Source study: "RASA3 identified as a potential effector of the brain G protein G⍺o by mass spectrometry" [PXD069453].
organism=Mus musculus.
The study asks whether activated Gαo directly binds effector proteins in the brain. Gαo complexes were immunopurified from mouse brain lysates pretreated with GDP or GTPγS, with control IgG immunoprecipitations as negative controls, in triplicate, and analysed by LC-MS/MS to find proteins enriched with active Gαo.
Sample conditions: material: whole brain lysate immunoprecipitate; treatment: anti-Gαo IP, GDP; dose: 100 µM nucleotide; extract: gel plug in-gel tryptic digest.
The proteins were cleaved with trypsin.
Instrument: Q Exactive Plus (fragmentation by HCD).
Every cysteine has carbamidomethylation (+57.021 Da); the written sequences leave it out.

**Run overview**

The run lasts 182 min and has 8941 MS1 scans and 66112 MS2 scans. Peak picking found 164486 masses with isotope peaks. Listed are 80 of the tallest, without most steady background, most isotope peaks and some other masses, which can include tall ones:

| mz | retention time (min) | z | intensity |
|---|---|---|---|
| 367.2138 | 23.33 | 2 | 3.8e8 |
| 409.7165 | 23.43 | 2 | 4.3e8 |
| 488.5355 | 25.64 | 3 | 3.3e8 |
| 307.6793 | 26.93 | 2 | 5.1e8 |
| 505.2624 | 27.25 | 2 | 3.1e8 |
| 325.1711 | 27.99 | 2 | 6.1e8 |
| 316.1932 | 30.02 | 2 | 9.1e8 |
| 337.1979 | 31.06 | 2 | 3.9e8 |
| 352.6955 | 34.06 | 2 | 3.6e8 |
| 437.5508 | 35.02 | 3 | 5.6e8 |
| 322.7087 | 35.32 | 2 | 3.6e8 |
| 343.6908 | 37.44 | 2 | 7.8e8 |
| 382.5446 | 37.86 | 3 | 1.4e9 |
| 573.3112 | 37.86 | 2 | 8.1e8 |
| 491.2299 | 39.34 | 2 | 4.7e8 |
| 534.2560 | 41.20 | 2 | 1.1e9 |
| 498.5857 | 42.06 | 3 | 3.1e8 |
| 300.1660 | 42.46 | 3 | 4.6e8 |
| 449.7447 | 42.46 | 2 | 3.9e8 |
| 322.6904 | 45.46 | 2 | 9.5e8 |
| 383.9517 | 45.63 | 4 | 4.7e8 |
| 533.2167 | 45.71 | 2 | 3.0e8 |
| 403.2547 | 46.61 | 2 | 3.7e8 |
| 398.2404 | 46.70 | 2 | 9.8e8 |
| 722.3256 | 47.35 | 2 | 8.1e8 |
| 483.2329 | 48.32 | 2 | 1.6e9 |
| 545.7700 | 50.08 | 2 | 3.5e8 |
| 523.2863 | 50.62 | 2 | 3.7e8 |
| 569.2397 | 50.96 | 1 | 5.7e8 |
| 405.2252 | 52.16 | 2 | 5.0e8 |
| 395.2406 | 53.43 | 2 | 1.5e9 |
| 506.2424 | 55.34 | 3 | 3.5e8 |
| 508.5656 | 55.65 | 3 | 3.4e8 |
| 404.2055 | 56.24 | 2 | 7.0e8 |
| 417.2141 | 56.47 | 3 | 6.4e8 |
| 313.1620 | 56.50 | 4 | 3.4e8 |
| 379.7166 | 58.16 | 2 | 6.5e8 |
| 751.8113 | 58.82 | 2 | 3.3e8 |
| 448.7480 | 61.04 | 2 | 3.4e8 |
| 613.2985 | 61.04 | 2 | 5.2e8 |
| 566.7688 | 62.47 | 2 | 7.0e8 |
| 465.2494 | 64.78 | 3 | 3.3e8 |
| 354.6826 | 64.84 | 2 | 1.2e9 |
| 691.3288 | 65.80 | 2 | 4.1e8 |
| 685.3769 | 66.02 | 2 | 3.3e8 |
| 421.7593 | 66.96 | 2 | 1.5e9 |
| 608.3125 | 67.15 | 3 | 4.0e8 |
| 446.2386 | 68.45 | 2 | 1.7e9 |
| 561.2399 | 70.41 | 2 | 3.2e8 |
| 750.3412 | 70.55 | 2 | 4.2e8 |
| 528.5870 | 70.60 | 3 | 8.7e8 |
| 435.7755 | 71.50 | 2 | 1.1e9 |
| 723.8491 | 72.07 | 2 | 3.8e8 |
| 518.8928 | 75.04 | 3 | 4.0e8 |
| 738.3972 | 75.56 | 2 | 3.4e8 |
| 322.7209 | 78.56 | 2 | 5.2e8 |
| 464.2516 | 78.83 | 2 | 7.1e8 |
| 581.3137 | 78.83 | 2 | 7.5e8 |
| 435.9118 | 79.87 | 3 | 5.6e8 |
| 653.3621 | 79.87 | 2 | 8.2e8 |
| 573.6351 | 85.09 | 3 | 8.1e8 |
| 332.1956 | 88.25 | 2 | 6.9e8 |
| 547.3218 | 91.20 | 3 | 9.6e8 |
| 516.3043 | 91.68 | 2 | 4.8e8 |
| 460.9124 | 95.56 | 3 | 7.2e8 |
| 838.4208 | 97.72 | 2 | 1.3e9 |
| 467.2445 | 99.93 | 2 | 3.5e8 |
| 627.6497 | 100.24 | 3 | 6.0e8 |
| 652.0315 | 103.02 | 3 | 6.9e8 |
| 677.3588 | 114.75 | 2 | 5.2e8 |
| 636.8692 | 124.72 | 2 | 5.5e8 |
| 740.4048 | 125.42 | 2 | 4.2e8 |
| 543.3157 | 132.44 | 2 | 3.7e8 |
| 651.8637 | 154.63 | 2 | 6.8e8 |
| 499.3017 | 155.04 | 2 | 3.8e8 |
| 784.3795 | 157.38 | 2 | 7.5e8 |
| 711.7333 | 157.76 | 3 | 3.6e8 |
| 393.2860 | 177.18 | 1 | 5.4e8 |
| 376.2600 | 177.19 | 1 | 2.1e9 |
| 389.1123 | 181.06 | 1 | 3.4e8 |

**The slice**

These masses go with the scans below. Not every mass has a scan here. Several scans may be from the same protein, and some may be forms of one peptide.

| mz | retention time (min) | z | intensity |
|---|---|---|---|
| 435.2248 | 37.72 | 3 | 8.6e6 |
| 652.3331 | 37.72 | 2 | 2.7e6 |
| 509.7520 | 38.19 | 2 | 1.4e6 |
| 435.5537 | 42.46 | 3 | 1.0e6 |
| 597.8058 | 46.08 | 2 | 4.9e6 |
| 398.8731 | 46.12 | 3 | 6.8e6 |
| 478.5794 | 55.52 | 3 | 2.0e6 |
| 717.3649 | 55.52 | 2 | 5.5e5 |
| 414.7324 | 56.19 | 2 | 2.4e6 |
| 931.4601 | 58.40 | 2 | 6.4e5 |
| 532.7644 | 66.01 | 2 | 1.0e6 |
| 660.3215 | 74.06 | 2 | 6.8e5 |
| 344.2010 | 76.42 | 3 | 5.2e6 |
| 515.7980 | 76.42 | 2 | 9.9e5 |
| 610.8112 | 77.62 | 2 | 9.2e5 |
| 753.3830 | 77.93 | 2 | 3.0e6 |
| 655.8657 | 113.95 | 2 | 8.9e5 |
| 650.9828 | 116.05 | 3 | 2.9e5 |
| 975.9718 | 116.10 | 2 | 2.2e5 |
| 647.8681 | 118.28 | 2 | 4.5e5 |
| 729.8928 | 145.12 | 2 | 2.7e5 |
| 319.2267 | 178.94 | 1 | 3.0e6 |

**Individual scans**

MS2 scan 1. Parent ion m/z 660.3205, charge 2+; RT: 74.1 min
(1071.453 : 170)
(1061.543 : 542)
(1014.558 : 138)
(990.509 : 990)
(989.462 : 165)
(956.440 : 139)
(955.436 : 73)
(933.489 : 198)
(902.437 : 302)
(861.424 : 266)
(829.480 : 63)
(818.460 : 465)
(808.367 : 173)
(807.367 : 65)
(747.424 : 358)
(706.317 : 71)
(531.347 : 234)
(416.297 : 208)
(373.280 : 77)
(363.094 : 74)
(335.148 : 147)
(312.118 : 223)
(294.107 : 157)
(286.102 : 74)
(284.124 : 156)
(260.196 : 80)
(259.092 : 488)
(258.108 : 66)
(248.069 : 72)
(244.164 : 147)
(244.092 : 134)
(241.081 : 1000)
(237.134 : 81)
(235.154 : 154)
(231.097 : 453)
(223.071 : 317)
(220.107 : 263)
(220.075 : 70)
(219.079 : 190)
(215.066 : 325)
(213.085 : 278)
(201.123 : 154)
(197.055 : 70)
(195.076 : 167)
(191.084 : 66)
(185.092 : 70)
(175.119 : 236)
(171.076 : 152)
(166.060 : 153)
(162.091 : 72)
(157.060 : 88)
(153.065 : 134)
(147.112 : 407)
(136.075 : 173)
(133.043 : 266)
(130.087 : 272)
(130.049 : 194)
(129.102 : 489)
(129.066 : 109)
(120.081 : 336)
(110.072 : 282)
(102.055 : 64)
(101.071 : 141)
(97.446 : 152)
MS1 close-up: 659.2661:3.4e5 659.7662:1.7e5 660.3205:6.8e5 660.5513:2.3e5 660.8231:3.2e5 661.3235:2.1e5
Likeliest peptide: [+42.0106]-DTAGDASESALLK [80%]
From: Sodium/potassium-transporting ATPase subunit alpha-2 (Atp1a2, Q6PIE5), if the peptide is right
Fragment ions: int AG-CO at 101.071 | imm(E) at 102.055 | int AG at 129.066 | y1-H2O at 129.102 | a1 at 130.049 | y1-NH3 at 130.087 | y1 at 147.112 | a2 at 231.097 | b2-H2O at 241.081 | int AGD at 244.092 | b2 at 259.092 | y2 at 260.196 | b3-H2O at 312.118 | y3 at 373.280 | y5 at 531.347 | y7 at 747.424 | y8 at 818.460 | y9 at 933.489 | y10 at 990.509 | y11 at 1061.543

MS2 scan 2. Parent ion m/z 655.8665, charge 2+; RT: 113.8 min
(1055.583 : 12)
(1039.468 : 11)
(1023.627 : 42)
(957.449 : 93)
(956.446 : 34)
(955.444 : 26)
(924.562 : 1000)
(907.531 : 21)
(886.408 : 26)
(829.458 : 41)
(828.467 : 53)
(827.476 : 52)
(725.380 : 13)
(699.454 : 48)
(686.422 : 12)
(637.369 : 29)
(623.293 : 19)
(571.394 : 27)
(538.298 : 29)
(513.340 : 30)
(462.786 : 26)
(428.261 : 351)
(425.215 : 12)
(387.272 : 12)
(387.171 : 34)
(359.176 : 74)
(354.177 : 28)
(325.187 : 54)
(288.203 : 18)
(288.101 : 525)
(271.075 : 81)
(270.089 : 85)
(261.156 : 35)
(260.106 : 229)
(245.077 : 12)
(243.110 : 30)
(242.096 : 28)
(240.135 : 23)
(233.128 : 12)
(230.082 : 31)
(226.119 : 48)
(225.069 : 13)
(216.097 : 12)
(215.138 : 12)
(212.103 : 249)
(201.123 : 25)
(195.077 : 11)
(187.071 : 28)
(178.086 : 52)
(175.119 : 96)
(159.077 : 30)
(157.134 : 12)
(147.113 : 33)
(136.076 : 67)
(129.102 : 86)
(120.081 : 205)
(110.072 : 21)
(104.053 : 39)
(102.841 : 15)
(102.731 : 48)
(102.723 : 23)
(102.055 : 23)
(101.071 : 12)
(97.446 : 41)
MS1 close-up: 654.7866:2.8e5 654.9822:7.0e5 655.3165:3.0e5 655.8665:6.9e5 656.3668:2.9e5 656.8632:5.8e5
Likeliest peptide: [+26.0157]-NM[+15.9949]VPQQALVIR [90%]
From: Sodium/potassium-transporting ATPase subunit alpha-2 (Atp1a2, Q6PIE5) (or a close relative)
Fragment ions: imm(Q) at 101.071 | imm(M) at 104.053 | y1 at 175.119 | int PQ at 226.119 | a2 at 260.106 | b2-H2O at 270.089 | b2-NH3 at 271.075 | b2 at 288.101 | y2 at 288.203 | int VPQ at 325.187 | int PQQ at 354.177 | a3 at 359.176 | b3 at 387.171 | y3 at 387.272 | int PQQA at 425.215 | y8^2+ at 462.786 | int PQQAL at 538.298 | y5 at 571.394 | int PQQALV at 637.369 | y6 at 699.454 | y8-NH3 at 907.531 | y8 at 924.562 | y9 at 1023.627

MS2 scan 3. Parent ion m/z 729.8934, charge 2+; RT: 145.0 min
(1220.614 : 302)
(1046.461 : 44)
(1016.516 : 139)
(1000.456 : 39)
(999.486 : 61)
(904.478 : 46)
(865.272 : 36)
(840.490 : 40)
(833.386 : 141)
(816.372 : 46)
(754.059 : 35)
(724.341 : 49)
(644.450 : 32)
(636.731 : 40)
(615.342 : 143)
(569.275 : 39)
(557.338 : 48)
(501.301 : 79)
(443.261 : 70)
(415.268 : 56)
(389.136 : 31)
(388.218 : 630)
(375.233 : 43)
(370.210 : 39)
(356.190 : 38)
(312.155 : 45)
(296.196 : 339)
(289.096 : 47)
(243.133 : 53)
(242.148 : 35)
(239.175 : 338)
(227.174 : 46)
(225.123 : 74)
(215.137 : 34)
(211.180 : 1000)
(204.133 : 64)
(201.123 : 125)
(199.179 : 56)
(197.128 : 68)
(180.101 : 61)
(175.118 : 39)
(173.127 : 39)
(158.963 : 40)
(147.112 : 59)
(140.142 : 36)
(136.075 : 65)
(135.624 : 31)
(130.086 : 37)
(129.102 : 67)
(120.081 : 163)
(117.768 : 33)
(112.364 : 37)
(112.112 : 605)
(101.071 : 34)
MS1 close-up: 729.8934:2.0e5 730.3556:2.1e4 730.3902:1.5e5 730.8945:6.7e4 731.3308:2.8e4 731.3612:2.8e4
Likeliest peptide: [+26.0157]-VLGFCQLNLPSGK [85%]
From: Sodium/potassium-transporting ATPase subunit alpha-2 (Atp1a2, Q6PIE5)
Fragment ions: imm(Q) at 101.071 | imm(F) at 120.081 | y1-H2O at 129.102 | y1-NH3 at 130.086 | y1 at 147.112 | y2 at 204.133 | a2 at 211.180 | b2 at 239.175 | int QL at 242.148 | int CQ at 289.096 | b3 at 296.196 | int QLN at 356.190 | y4-H2O at 370.210 | y4 at 388.218 | a4 at 415.268 | b4 at 443.261 | y5 at 501.301 | y6 at 615.342 | y9-NH3 at 999.486 | y9 at 1016.516 | y11 at 1220.614

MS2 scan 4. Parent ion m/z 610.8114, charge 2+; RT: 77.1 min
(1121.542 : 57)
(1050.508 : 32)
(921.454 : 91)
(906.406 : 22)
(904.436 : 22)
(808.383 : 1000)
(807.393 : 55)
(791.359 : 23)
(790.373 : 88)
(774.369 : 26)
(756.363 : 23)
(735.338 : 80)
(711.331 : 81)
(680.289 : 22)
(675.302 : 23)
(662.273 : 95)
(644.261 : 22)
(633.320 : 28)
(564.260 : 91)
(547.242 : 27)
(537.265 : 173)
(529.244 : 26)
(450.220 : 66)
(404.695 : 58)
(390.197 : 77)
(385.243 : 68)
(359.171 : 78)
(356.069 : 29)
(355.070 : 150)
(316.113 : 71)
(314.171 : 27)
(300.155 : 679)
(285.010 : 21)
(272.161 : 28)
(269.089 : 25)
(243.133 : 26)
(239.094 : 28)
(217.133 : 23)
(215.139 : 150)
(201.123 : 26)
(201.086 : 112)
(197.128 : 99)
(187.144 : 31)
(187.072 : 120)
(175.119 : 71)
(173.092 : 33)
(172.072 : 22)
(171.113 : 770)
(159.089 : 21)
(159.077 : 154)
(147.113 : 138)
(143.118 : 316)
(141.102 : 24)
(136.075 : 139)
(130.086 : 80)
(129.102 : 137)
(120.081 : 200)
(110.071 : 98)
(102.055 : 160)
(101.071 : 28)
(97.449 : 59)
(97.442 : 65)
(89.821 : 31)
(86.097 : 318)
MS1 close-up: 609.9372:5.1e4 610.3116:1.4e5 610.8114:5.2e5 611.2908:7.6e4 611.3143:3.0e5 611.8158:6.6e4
Likeliest peptide: VAEIPFNSTN[+0.9840]K [95%]
From: Sodium/potassium-transporting ATPase subunit alpha-2 (Atp1a2, Q6PIE5) (or a close relative)
Fragment ions: imm(L/I) at 86.097 | imm(E) at 102.055 | imm(F) at 120.081 | y1-H2O at 129.102 | y1-NH3 at 130.086 | a2 at 143.118 | y1 at 147.113 | b2 at 171.113 | int AE-CO at 173.092 | int AE at 201.086 | int EI-CO at 215.139 | int EI at 243.133 | a3 at 272.161 | b3 at 300.155 | int AEI at 314.171 | int PFN at 359.171 | y7^2+ at 404.695 | y4 at 450.220 | y5-NH3 at 547.242 | y5 at 564.260 | int PFNSTN[+0.9840] at 662.273 | y6 at 711.331 | y7-H2O at 790.373 | y7-NH3 at 791.359 | y7 at 808.383 | y8-NH3 at 904.436 | y9 at 1050.508 | y10 at 1121.542

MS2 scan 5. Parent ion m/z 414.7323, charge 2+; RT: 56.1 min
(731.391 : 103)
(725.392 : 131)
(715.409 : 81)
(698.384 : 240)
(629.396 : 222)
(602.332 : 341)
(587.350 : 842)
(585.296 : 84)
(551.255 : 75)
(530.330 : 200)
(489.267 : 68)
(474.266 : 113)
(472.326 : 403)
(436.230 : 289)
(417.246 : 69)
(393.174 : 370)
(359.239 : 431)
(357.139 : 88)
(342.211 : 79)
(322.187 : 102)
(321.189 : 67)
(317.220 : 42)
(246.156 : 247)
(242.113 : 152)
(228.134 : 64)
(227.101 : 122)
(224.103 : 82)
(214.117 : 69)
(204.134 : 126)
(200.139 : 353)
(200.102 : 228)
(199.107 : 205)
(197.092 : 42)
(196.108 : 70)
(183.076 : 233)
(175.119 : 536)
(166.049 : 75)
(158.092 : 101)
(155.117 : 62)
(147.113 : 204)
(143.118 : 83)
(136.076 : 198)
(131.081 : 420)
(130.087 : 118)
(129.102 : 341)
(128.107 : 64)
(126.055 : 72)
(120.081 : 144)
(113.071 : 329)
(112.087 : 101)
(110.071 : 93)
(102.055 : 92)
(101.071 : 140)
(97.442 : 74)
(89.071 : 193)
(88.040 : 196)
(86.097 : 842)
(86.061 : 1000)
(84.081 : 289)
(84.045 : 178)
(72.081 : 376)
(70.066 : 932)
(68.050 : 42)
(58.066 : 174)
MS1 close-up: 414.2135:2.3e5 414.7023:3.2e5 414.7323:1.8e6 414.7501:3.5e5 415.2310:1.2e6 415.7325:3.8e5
Likeliest peptide: [+42.0106]-AQDILAR [90%]
From: Sodium/potassium-transporting ATPase subunit alpha-2 (Atp1a2, Q6PIE5)
Fragment ions: imm(Q-NH3) at 84.045 | a1 at 86.061 | imm(L/I) at 86.097 | imm(D) at 88.040 | imm(Q) at 101.071 | imm(R-NH3) at 112.087 | y1-NH3 at 158.092 | y1 at 175.119 | a2 at 214.117 | b2-H2O at 224.103 | b2 at 242.113 | y2 at 246.156 | y3-NH3 at 342.211 | b3 at 357.139 | y3 at 359.239 | y4 at 472.326 | y5 at 587.350 | y6-NH3 at 698.384 | y6 at 715.409

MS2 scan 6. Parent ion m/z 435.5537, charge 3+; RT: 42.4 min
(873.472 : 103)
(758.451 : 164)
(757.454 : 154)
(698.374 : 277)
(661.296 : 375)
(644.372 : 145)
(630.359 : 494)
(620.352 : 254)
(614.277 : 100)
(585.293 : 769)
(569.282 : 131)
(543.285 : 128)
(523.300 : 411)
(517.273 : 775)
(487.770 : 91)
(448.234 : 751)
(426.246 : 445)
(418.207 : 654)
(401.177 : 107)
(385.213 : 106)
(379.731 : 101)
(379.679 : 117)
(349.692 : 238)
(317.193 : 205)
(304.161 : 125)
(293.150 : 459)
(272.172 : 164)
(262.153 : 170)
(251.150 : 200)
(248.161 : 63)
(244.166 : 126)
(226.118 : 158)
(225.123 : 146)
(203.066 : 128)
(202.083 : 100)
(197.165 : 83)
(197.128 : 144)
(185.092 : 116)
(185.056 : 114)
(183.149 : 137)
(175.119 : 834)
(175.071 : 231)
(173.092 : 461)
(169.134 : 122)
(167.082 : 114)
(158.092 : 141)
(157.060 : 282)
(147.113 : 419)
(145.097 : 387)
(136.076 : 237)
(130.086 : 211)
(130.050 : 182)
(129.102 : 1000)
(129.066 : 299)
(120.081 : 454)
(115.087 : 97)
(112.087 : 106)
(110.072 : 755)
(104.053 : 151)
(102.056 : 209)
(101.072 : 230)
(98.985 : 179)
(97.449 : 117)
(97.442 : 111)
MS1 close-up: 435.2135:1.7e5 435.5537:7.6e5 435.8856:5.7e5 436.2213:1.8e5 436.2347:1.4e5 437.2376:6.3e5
Likeliest peptide: N[+0.9840]SQTDKLVNER [80%] / NSQ[+0.9840]TDKLVNER [15%]
The doubt is over which residue is modified.
From: Sodium/potassium-transporting ATPase subunit alpha-2 (Atp1a2, Q6PIE5)
Fragment ions under the best match: imm(Q) at 101.072 | imm(E) at 102.056 | imm(R-NH3) at 112.087 | y1-NH3 at 158.092 | a2 at 175.071 | y1 at 175.119 | b2-H2O at 185.056 | b2 at 203.066 | y2 at 304.161 | y6^2+ at 379.731 | y3-NH3 at 401.177 | y3 at 418.207 | y8^2+ at 487.770 | y4 at 517.273 | y9-NH3^2+ at 543.285 | y5 at 630.359 | y6 at 758.451 | y7 at 873.472

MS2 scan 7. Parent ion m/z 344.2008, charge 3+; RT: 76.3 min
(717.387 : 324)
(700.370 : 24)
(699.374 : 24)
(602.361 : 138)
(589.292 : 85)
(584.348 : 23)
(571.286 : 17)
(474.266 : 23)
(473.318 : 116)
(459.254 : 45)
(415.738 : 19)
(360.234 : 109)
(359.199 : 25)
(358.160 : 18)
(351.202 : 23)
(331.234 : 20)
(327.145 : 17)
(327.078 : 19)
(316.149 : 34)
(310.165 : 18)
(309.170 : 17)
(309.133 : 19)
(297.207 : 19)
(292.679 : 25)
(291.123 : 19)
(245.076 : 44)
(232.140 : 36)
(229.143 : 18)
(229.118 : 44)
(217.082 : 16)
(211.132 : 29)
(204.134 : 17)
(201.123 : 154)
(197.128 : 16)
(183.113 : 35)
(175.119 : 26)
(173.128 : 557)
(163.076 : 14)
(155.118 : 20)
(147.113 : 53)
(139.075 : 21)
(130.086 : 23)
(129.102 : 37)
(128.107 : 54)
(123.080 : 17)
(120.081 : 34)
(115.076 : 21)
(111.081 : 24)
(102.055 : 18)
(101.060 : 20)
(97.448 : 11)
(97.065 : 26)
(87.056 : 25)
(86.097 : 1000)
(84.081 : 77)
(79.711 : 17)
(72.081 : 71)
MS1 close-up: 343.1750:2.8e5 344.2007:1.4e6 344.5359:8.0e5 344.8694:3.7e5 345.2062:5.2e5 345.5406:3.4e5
Likeliest peptide: LSLDELGRK [99%]
From: Sodium/potassium-transporting ATPase subunit alpha-2 (Atp1a2, Q6PIE5)
Fragment ions: imm(K-NH3) at 84.081 | imm(L/I) at 86.097 | imm(E) at 102.055 | y1-H2O at 129.102 | y1-NH3 at 130.086 | y1 at 147.113 | a2 at 173.128 | b2-H2O at 183.113 | b2 at 201.123 | int DE-CO at 217.082 | int LD at 229.118 | int DE at 245.076 | y5-H2O^2+ at 292.679 | int SLD at 316.149 | int LDE at 358.160 | y6^2+ at 359.199 | y3 at 360.234 | y7^2+ at 415.738 | y8^2+ at 459.254 | y4 at 473.318 | y5-H2O at 584.348 | y5 at 602.361 | y6-H2O at 699.374 | y6 at 717.387

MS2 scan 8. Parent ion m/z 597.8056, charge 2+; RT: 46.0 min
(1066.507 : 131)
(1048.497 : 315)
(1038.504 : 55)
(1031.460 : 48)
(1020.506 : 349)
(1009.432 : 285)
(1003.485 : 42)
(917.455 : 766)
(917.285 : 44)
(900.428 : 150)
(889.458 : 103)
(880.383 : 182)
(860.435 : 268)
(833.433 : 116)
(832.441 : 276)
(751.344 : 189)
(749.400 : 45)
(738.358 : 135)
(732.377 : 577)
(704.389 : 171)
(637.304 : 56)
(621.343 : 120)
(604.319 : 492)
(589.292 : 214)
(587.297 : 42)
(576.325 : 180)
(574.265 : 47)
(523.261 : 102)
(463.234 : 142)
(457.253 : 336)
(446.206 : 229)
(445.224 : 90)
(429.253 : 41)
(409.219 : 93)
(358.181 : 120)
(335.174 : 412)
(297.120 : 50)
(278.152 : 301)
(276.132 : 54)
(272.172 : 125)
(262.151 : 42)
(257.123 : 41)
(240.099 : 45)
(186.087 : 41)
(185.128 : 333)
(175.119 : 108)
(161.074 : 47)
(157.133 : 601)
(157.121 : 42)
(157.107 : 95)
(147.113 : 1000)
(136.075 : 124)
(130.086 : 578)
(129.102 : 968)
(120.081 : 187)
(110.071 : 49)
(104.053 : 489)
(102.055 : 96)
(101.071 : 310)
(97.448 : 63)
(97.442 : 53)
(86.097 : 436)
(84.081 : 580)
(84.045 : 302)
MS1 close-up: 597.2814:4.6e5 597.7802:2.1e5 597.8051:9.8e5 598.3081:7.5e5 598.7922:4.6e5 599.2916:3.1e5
Likeliest peptide: RNSVFQQGMK [99%]
From: Sodium/potassium-transporting ATPase subunit alpha-2 (Atp1a2, Q6PIE5) (or a close relative)
Fragment ions: imm(Q-NH3) at 84.045 | imm(K-NH3) at 84.081 | imm(Q) at 101.071 | imm(M) at 104.053 | imm(F) at 120.081 | y1-H2O at 129.102 | y1-NH3 at 130.086 | y1 at 147.113 | int QG at 186.087 | int QQ at 257.123 | int FQ at 276.132 | y2 at 278.152 | y3 at 335.174 | b3 at 358.181 | a4 at 429.253 | y4-H2O at 445.224 | y4-NH3 at 446.206 | b4 at 457.253 | y4 at 463.234 | y5-NH3 at 574.265 | a5 at 576.325 | b5-NH3 at 587.297 | precursor-NH3^2+ at 589.292 | b5 at 604.319 | b6 at 732.377 | y6 at 738.358 | a7 at 832.441 | b7 at 860.435 | a8 at 889.458 | b8-NH3 at 900.428 | b8 at 917.455 | a9 at 1020.506 | b9-NH3 at 1031.460 | y9 at 1038.504 | b9 at 1048.497
Likely interfering peptide: ALEENNNFSR/2 at m/z 597.28, with y1 at 175.119 | b2 at 185.128 | y2 at 262.151 | y3 at 409.219 | y4 at 523.261 | y5 at 637.304 | y6 at 751.344 | y7 at 880.383 | y8 at 1009.432

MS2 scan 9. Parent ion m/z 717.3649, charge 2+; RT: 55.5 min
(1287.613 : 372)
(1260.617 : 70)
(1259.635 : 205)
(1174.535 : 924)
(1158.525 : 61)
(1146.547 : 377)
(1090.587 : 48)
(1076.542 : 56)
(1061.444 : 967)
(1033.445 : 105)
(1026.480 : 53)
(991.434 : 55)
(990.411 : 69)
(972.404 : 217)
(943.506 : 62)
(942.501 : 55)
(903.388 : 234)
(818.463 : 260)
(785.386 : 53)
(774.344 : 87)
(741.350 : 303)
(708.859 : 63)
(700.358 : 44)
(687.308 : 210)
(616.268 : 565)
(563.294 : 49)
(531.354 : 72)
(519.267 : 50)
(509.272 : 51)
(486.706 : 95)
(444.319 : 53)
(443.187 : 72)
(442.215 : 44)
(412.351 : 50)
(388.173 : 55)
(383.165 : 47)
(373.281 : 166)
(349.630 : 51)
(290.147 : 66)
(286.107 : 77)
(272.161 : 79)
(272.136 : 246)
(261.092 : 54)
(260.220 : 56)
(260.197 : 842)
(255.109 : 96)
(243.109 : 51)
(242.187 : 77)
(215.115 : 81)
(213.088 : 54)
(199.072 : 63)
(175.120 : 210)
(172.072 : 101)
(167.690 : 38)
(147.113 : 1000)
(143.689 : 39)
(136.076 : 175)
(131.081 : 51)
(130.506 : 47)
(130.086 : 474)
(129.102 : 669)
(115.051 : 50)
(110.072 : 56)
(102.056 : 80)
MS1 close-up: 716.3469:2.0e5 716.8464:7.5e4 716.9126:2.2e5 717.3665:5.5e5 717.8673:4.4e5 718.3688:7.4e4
Likeliest peptide: RDTAGDASESALLK [99%]
From: Sodium/potassium-transporting ATPase subunit alpha-2 (Atp1a2, Q6PIE5)
Fragment ions: imm(E) at 102.056 | y1-H2O at 129.102 | y1-NH3 at 130.086 | y1 at 147.113 | y2-H2O at 242.187 | b2-NH3 at 255.109 | y2 at 260.197 | b2 at 272.136 | int SAL at 272.161 | y3 at 373.281 | b9-H2O^2+ at 443.187 | y4 at 444.319 | b10-H2O^2+ at 486.706 | y5 at 531.354 | b6 at 616.268 | b7 at 687.308 | precursor-NH3^2+ at 708.859 | b8 at 774.344 | y8 at 818.463 | b9 at 903.388 | b10-H2O at 972.404 | b10 at 990.411 | b11 at 1061.444 | a12 at 1146.547 | b12 at 1174.535 | y13-NH3 at 1260.617 | b13 at 1287.613

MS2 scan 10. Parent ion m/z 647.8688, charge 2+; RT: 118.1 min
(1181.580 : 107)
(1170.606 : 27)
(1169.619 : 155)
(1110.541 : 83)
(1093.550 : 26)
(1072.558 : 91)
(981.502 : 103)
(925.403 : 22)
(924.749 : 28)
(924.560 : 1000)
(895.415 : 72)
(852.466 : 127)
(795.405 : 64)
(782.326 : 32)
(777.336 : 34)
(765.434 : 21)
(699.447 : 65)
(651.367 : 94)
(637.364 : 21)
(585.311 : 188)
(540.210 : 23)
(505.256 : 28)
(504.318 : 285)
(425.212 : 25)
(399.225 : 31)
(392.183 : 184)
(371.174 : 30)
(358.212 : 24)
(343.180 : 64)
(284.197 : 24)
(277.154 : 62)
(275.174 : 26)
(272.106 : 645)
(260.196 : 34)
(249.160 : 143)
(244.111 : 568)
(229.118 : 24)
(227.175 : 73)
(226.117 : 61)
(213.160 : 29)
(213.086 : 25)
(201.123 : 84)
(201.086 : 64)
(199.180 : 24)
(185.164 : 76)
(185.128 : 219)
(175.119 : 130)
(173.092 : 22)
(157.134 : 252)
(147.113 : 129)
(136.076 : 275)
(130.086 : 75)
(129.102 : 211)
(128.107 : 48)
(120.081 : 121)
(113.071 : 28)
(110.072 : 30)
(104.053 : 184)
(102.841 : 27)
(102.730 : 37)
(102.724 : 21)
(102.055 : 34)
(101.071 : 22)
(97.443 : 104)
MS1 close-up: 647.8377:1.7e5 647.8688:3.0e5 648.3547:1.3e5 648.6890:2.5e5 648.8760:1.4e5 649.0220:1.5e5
Likeliest peptide: unassigned

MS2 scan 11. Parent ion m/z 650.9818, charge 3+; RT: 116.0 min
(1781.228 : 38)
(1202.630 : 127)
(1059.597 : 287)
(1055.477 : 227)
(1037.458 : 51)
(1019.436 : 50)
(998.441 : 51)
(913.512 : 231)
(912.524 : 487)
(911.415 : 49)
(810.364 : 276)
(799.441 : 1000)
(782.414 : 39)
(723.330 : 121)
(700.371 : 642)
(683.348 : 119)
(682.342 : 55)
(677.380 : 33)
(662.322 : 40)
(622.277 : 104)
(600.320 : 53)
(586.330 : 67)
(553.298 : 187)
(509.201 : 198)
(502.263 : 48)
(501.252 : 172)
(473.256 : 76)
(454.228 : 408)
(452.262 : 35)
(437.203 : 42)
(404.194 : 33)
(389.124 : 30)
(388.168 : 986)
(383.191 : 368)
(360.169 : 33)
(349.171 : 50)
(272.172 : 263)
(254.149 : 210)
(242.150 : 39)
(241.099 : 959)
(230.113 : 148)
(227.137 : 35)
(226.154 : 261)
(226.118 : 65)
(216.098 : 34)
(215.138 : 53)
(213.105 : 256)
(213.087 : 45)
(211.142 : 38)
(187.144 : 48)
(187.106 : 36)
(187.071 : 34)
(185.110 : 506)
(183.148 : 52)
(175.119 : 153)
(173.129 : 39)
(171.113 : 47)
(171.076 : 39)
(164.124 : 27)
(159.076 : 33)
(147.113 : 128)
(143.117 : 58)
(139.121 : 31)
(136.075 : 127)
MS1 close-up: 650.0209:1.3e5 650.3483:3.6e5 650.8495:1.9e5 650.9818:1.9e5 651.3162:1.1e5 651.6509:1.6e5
Likeliest peptide: [+26.0157]-NLEAVETLGSTSTICSDK [90%]
From: Sodium/potassium-transporting ATPase subunit alpha-2 (Atp1a2, Q6PIE5) (or a close relative)
Fragment ions: y1 at 147.113 | a2 at 226.154 | b2 at 254.149 | y3 at 349.171 | b3 at 383.191 | b4-NH3 at 437.203 | b4 at 454.228 | y4 at 509.201 | b5 at 553.298 | y5 at 622.277 | b6 at 682.342 | y6 at 723.330 | y7 at 810.364 | y8 at 911.415 | y9 at 998.441 | y10-H2O at 1037.458 | y10 at 1055.477

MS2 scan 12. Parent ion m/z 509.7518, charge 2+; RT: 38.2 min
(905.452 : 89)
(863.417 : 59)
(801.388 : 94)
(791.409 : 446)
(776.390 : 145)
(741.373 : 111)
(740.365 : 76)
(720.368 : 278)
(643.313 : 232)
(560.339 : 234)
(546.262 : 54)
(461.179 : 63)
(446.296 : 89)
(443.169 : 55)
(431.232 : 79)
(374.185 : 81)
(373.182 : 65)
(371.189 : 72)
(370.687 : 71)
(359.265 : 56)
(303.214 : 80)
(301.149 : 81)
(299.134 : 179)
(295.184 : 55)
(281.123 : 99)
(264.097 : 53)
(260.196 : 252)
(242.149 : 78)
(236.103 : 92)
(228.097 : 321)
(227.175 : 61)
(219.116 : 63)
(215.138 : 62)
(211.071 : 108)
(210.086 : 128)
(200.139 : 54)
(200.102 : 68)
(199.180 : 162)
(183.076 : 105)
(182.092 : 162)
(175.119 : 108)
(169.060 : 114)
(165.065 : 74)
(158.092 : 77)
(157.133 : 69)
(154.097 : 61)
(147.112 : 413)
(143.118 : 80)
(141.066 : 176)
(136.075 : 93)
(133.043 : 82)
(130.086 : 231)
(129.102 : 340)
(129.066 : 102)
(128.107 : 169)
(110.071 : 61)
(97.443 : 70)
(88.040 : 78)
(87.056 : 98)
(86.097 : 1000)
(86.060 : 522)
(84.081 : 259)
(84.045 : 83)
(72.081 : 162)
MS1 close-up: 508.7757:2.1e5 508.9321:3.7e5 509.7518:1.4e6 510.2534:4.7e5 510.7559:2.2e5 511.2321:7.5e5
Likeliest peptide: [+42.0106]-ANACNSVIK [80%]
From: Sarcoplasmic/endoplasmic reticulum calcium ATPase 2 (Atp2a2, O55143), if the peptide is right
Fragment ions: imm(V) at 72.081 | imm(K-NH3) at 84.081 | a1 at 86.060 | imm(L/I) at 86.097 | imm(N) at 87.056 | y1-H2O at 129.102 | y1-NH3 at 130.086 | imm(C(cam)) at 133.043 | y1 at 147.112 | a2 at 200.102 | b2-H2O at 210.086 | b2-NH3 at 211.071 | y4-NH3^2+ at 215.138 | b2 at 228.097 | y2 at 260.196 | b3-H2O at 281.123 | b3 at 299.134 | int NSV at 301.149 | y3 at 359.265 | y4 at 446.296 | int CNSV at 461.179 | y5 at 560.339 | y6 at 720.368 | y7 at 791.409 | y8 at 905.452

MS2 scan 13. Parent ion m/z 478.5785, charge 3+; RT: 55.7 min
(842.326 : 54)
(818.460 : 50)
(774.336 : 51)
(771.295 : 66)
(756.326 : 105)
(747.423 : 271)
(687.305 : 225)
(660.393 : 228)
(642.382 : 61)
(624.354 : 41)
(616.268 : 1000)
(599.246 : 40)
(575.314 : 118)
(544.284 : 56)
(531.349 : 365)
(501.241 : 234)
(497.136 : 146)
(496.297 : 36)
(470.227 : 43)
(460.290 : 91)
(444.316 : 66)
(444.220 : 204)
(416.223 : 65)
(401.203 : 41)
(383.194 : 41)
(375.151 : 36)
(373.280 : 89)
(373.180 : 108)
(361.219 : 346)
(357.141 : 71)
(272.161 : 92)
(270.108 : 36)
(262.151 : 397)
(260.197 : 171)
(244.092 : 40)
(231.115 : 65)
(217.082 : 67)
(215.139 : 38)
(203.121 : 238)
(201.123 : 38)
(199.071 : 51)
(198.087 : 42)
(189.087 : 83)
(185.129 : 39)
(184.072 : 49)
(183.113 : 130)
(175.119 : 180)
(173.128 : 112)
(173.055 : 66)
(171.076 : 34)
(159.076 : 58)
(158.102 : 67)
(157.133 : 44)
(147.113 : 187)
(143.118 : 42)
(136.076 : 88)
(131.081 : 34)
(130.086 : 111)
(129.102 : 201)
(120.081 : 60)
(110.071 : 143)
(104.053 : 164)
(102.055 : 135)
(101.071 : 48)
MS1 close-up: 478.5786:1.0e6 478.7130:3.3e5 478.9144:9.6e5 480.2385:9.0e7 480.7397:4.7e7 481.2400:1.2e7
The same neutral mass as scan 9, at another charge and at about the same time. Recurring here: scan 9's b7, b8, y1, y2, y3, y4, y5 and y8.
Likeliest peptide: RDTAGDASESALLK [99%]
From: Sodium/potassium-transporting ATPase subunit alpha-2 (Atp1a2, Q6PIE5)
Fragment ions: imm(E) at 102.055 | y1-H2O at 129.102 | y1-NH3 at 130.086 | int AS-CO at 131.081 | y1 at 147.113 | int AL-CO at 157.133 | int AS at 159.076 | int GD at 173.055 | int AL at 185.129 | int DT-CO at 189.087 | int DT-H2O at 199.071 | int DT at 217.082 | int AGD at 244.092 | y2 at 260.197 | int SAL at 272.161 | b3 at 373.180 | y3 at 373.280 | int ASES at 375.151 | int ESAL at 401.203 | a4 at 416.223 | b4 at 444.220 | y4 at 444.316 | b5 at 501.241 | y5 at 531.349 | b6-NH3 at 599.246 | b6 at 616.268 | y6-H2O at 642.382 | y6 at 660.393 | b7 at 687.305 | y7 at 747.423 | b8-H2O at 756.326 | b8 at 774.336 | y8 at 818.460

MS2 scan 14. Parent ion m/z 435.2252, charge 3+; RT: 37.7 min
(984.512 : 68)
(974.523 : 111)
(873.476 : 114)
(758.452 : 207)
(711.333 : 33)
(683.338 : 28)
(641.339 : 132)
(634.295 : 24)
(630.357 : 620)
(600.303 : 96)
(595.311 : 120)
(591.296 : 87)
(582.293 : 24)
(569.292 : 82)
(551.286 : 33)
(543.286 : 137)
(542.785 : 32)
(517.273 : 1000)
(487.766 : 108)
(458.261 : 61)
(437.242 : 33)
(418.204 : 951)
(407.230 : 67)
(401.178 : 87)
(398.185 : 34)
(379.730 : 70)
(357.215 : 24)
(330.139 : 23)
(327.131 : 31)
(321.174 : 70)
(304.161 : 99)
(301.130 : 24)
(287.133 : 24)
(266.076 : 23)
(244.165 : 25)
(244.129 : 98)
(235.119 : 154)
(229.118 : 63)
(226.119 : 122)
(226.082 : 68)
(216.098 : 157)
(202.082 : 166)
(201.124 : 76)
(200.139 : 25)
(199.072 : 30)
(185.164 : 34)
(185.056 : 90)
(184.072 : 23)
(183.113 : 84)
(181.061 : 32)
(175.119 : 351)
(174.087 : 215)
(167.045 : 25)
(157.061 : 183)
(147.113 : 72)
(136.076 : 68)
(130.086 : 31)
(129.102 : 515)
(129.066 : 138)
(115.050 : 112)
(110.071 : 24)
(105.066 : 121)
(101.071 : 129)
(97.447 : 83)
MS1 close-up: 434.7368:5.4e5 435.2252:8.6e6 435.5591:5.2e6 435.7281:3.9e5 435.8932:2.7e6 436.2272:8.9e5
Likeliest peptide: NSQTDKLVNER [99%]
From: Sodium/potassium-transporting ATPase subunit alpha-2 (Atp1a2, Q6PIE5)
Fragment ions: imm(Q) at 101.071 | a2 at 174.087 | y1 at 175.119 | b2-H2O at 184.072 | b2-NH3 at 185.056 | b2 at 202.082 | int SQ at 216.098 | int DK at 244.129 | y2-NH3 at 287.133 | y2 at 304.161 | b3 at 330.139 | int DKL at 357.215 | y6^2+ at 379.730 | y3-NH3 at 401.178 | y3 at 418.204 | y7^2+ at 437.242 | int TDKL at 458.261 | y8^2+ at 487.766 | y4 at 517.273 | y9-H2O^2+ at 542.785 | y9-NH3^2+ at 543.286 | y10^2+ at 595.311 | y5 at 630.357 | y6 at 758.452 | y7 at 873.476 | y8 at 974.523

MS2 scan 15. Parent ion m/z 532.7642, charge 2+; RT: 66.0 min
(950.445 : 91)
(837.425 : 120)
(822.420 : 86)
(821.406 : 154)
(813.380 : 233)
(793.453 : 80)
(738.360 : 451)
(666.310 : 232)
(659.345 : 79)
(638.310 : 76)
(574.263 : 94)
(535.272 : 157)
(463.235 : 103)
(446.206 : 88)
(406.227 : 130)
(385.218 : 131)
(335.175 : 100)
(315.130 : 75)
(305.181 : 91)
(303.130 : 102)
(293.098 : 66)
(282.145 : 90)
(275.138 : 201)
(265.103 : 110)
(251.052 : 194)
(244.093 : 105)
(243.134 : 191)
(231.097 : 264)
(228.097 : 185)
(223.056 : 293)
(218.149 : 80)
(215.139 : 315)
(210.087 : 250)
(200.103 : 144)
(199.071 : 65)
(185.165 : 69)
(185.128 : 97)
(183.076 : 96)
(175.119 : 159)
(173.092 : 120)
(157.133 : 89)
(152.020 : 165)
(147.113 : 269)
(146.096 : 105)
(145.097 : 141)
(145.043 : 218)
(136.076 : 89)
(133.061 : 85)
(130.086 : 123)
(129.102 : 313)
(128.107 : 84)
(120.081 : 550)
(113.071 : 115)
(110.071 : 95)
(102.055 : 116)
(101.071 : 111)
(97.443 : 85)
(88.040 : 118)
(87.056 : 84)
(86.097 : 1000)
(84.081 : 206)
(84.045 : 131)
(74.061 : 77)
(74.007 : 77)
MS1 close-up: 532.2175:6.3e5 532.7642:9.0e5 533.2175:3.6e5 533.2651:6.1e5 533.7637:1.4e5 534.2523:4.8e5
Against scan 8, this peptide measures about 130.08 Da lighter. Recurring here: that scan's y1, y3, y4 and y6. Moved by the same mass: that scan's b3 to 228.097 (b2 here).
Likeliest peptide: [+26.0157]-NSVFQQGMK [85%]
From: Sodium/potassium-transporting ATPase subunit alpha-2 (Atp1a2, Q6PIE5) (or a close relative)
Fragment ions: imm(Q-NH3) at 84.045 | imm(K-NH3) at 84.081 | imm(N) at 87.056 | imm(Q) at 101.071 | a1 at 113.071 | imm(F) at 120.081 | y1-H2O at 129.102 | y1-NH3 at 130.086 | y1 at 147.113 | a2 at 200.103 | b2-H2O at 210.087 | b2 at 228.097 | y3 at 335.175 | y4-NH3 at 446.206 | y4 at 463.235 | y5-NH3 at 574.263 | y6 at 738.360 | y7 at 837.425

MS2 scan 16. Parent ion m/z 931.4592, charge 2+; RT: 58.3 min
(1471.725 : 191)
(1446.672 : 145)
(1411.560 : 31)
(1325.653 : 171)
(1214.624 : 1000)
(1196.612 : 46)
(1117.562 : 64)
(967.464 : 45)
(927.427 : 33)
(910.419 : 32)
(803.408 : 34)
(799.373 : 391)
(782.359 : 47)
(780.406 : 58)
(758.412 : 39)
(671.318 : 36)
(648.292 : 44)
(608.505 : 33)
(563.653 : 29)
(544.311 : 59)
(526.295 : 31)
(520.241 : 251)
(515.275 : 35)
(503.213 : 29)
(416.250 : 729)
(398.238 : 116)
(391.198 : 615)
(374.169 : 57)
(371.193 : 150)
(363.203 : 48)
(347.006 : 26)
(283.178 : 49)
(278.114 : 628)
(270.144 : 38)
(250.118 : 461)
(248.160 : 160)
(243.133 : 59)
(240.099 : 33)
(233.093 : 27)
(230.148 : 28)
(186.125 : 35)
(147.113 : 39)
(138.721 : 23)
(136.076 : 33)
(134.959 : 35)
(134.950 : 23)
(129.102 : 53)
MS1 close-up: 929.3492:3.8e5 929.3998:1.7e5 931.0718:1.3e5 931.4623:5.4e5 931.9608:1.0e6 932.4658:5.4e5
Likeliest peptide: NYLEQPGKECVQPATK [99%]
From: Sarcoplasmic/endoplasmic reticulum calcium ATPase 2 (Atp2a2, O55143)
Fragment ions: y1-H2O at 129.102 | imm(Y) at 136.076 | y1 at 147.113 | int GK at 186.125 | y2-H2O at 230.148 | int LE at 243.133 | y2 at 248.160 | a2 at 250.118 | int PAT at 270.144 | b2 at 278.114 | int PGK at 283.178 | a3 at 363.203 | int LEQ at 371.193 | b3-NH3 at 374.169 | b3 at 391.198 | y4-H2O at 398.238 | y4 at 416.250 | b4-NH3 at 503.213 | b4 at 520.241 | y5-H2O at 526.295 | y5 at 544.311 | b5 at 648.292 | int PGKECV at 671.318 | b14-NH3^2+ at 799.373 | y7 at 803.408 | y10 at 1117.562 | y11-H2O at 1196.612 | y11 at 1214.624 | y12-NH3 at 1325.653 | b12 at 1446.672 | y13 at 1471.725

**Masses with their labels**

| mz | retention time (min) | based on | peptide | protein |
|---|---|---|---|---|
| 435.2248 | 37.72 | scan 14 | NSQTDKLVNER | Atp1a2 |
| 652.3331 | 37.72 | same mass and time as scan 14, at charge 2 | NSQTDKLVNER | Atp1a2 |
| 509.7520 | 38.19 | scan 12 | [+42.0106]-ANACNSVIK (uncertain) | Atp2a2, if the peptide is right |
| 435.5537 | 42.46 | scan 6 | N[+0.9840]SQTDKLVNER (site uncertain) | Atp1a2 |
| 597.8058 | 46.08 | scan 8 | RNSVFQQGMK | Atp1a2 (or a close relative) |
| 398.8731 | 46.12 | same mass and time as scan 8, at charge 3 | RNSVFQQGMK | Atp1a2 (or a close relative) |
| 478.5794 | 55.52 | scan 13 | RDTAGDASESALLK | Atp1a2 |
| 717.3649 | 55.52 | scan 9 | RDTAGDASESALLK | Atp1a2 |
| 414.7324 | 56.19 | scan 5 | [+42.0106]-AQDILAR | Atp1a2 |
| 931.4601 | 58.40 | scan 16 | NYLEQPGKECVQPATK | Atp2a2 |
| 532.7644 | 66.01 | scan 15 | [+26.0157]-NSVFQQGMK | Atp1a2 (or a close relative) |
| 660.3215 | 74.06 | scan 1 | [+42.0106]-DTAGDASESALLK (uncertain) | Atp1a2, if the peptide is right |
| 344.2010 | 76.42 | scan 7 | LSLDELGRK | Atp1a2 |
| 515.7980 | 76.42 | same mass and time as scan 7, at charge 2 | LSLDELGRK | Atp1a2 |
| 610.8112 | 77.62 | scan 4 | VAEIPFNSTN[+0.9840]K | Atp1a2 (or a close relative) |
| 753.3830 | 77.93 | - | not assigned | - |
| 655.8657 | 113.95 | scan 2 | [+26.0157]-NM[+15.9949]VPQQALVIR | Atp1a2 (or a close relative) |
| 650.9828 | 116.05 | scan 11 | [+26.0157]-NLEAVETLGSTSTICSDK | Atp1a2 (or a close relative) |
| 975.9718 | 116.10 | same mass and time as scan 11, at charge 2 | [+26.0157]-NLEAVETLGSTSTICSDK | Atp1a2 (or a close relative) |
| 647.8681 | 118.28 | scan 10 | not assigned | - |
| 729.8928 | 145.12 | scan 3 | [+26.0157]-VLGFCQLNLPSGK | Atp1a2 |
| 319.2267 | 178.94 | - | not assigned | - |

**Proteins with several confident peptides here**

- Scans 2, 3, 4, 5, 6, 7, 8, 9, 11, 13, 14 and 15: 10 peptides of Sodium/potassium-transporting ATPase subunit alpha-2 (Atp1a2, Q6PIE5). These scans cover residues 44-52, 66-72, 161-171, 358-375, 443-456, 475-485, 549-561, 835-845 and 938-947 of its 1020 residues. 5 of the peptides could also come from a close relative. Scan 1 may belong here too.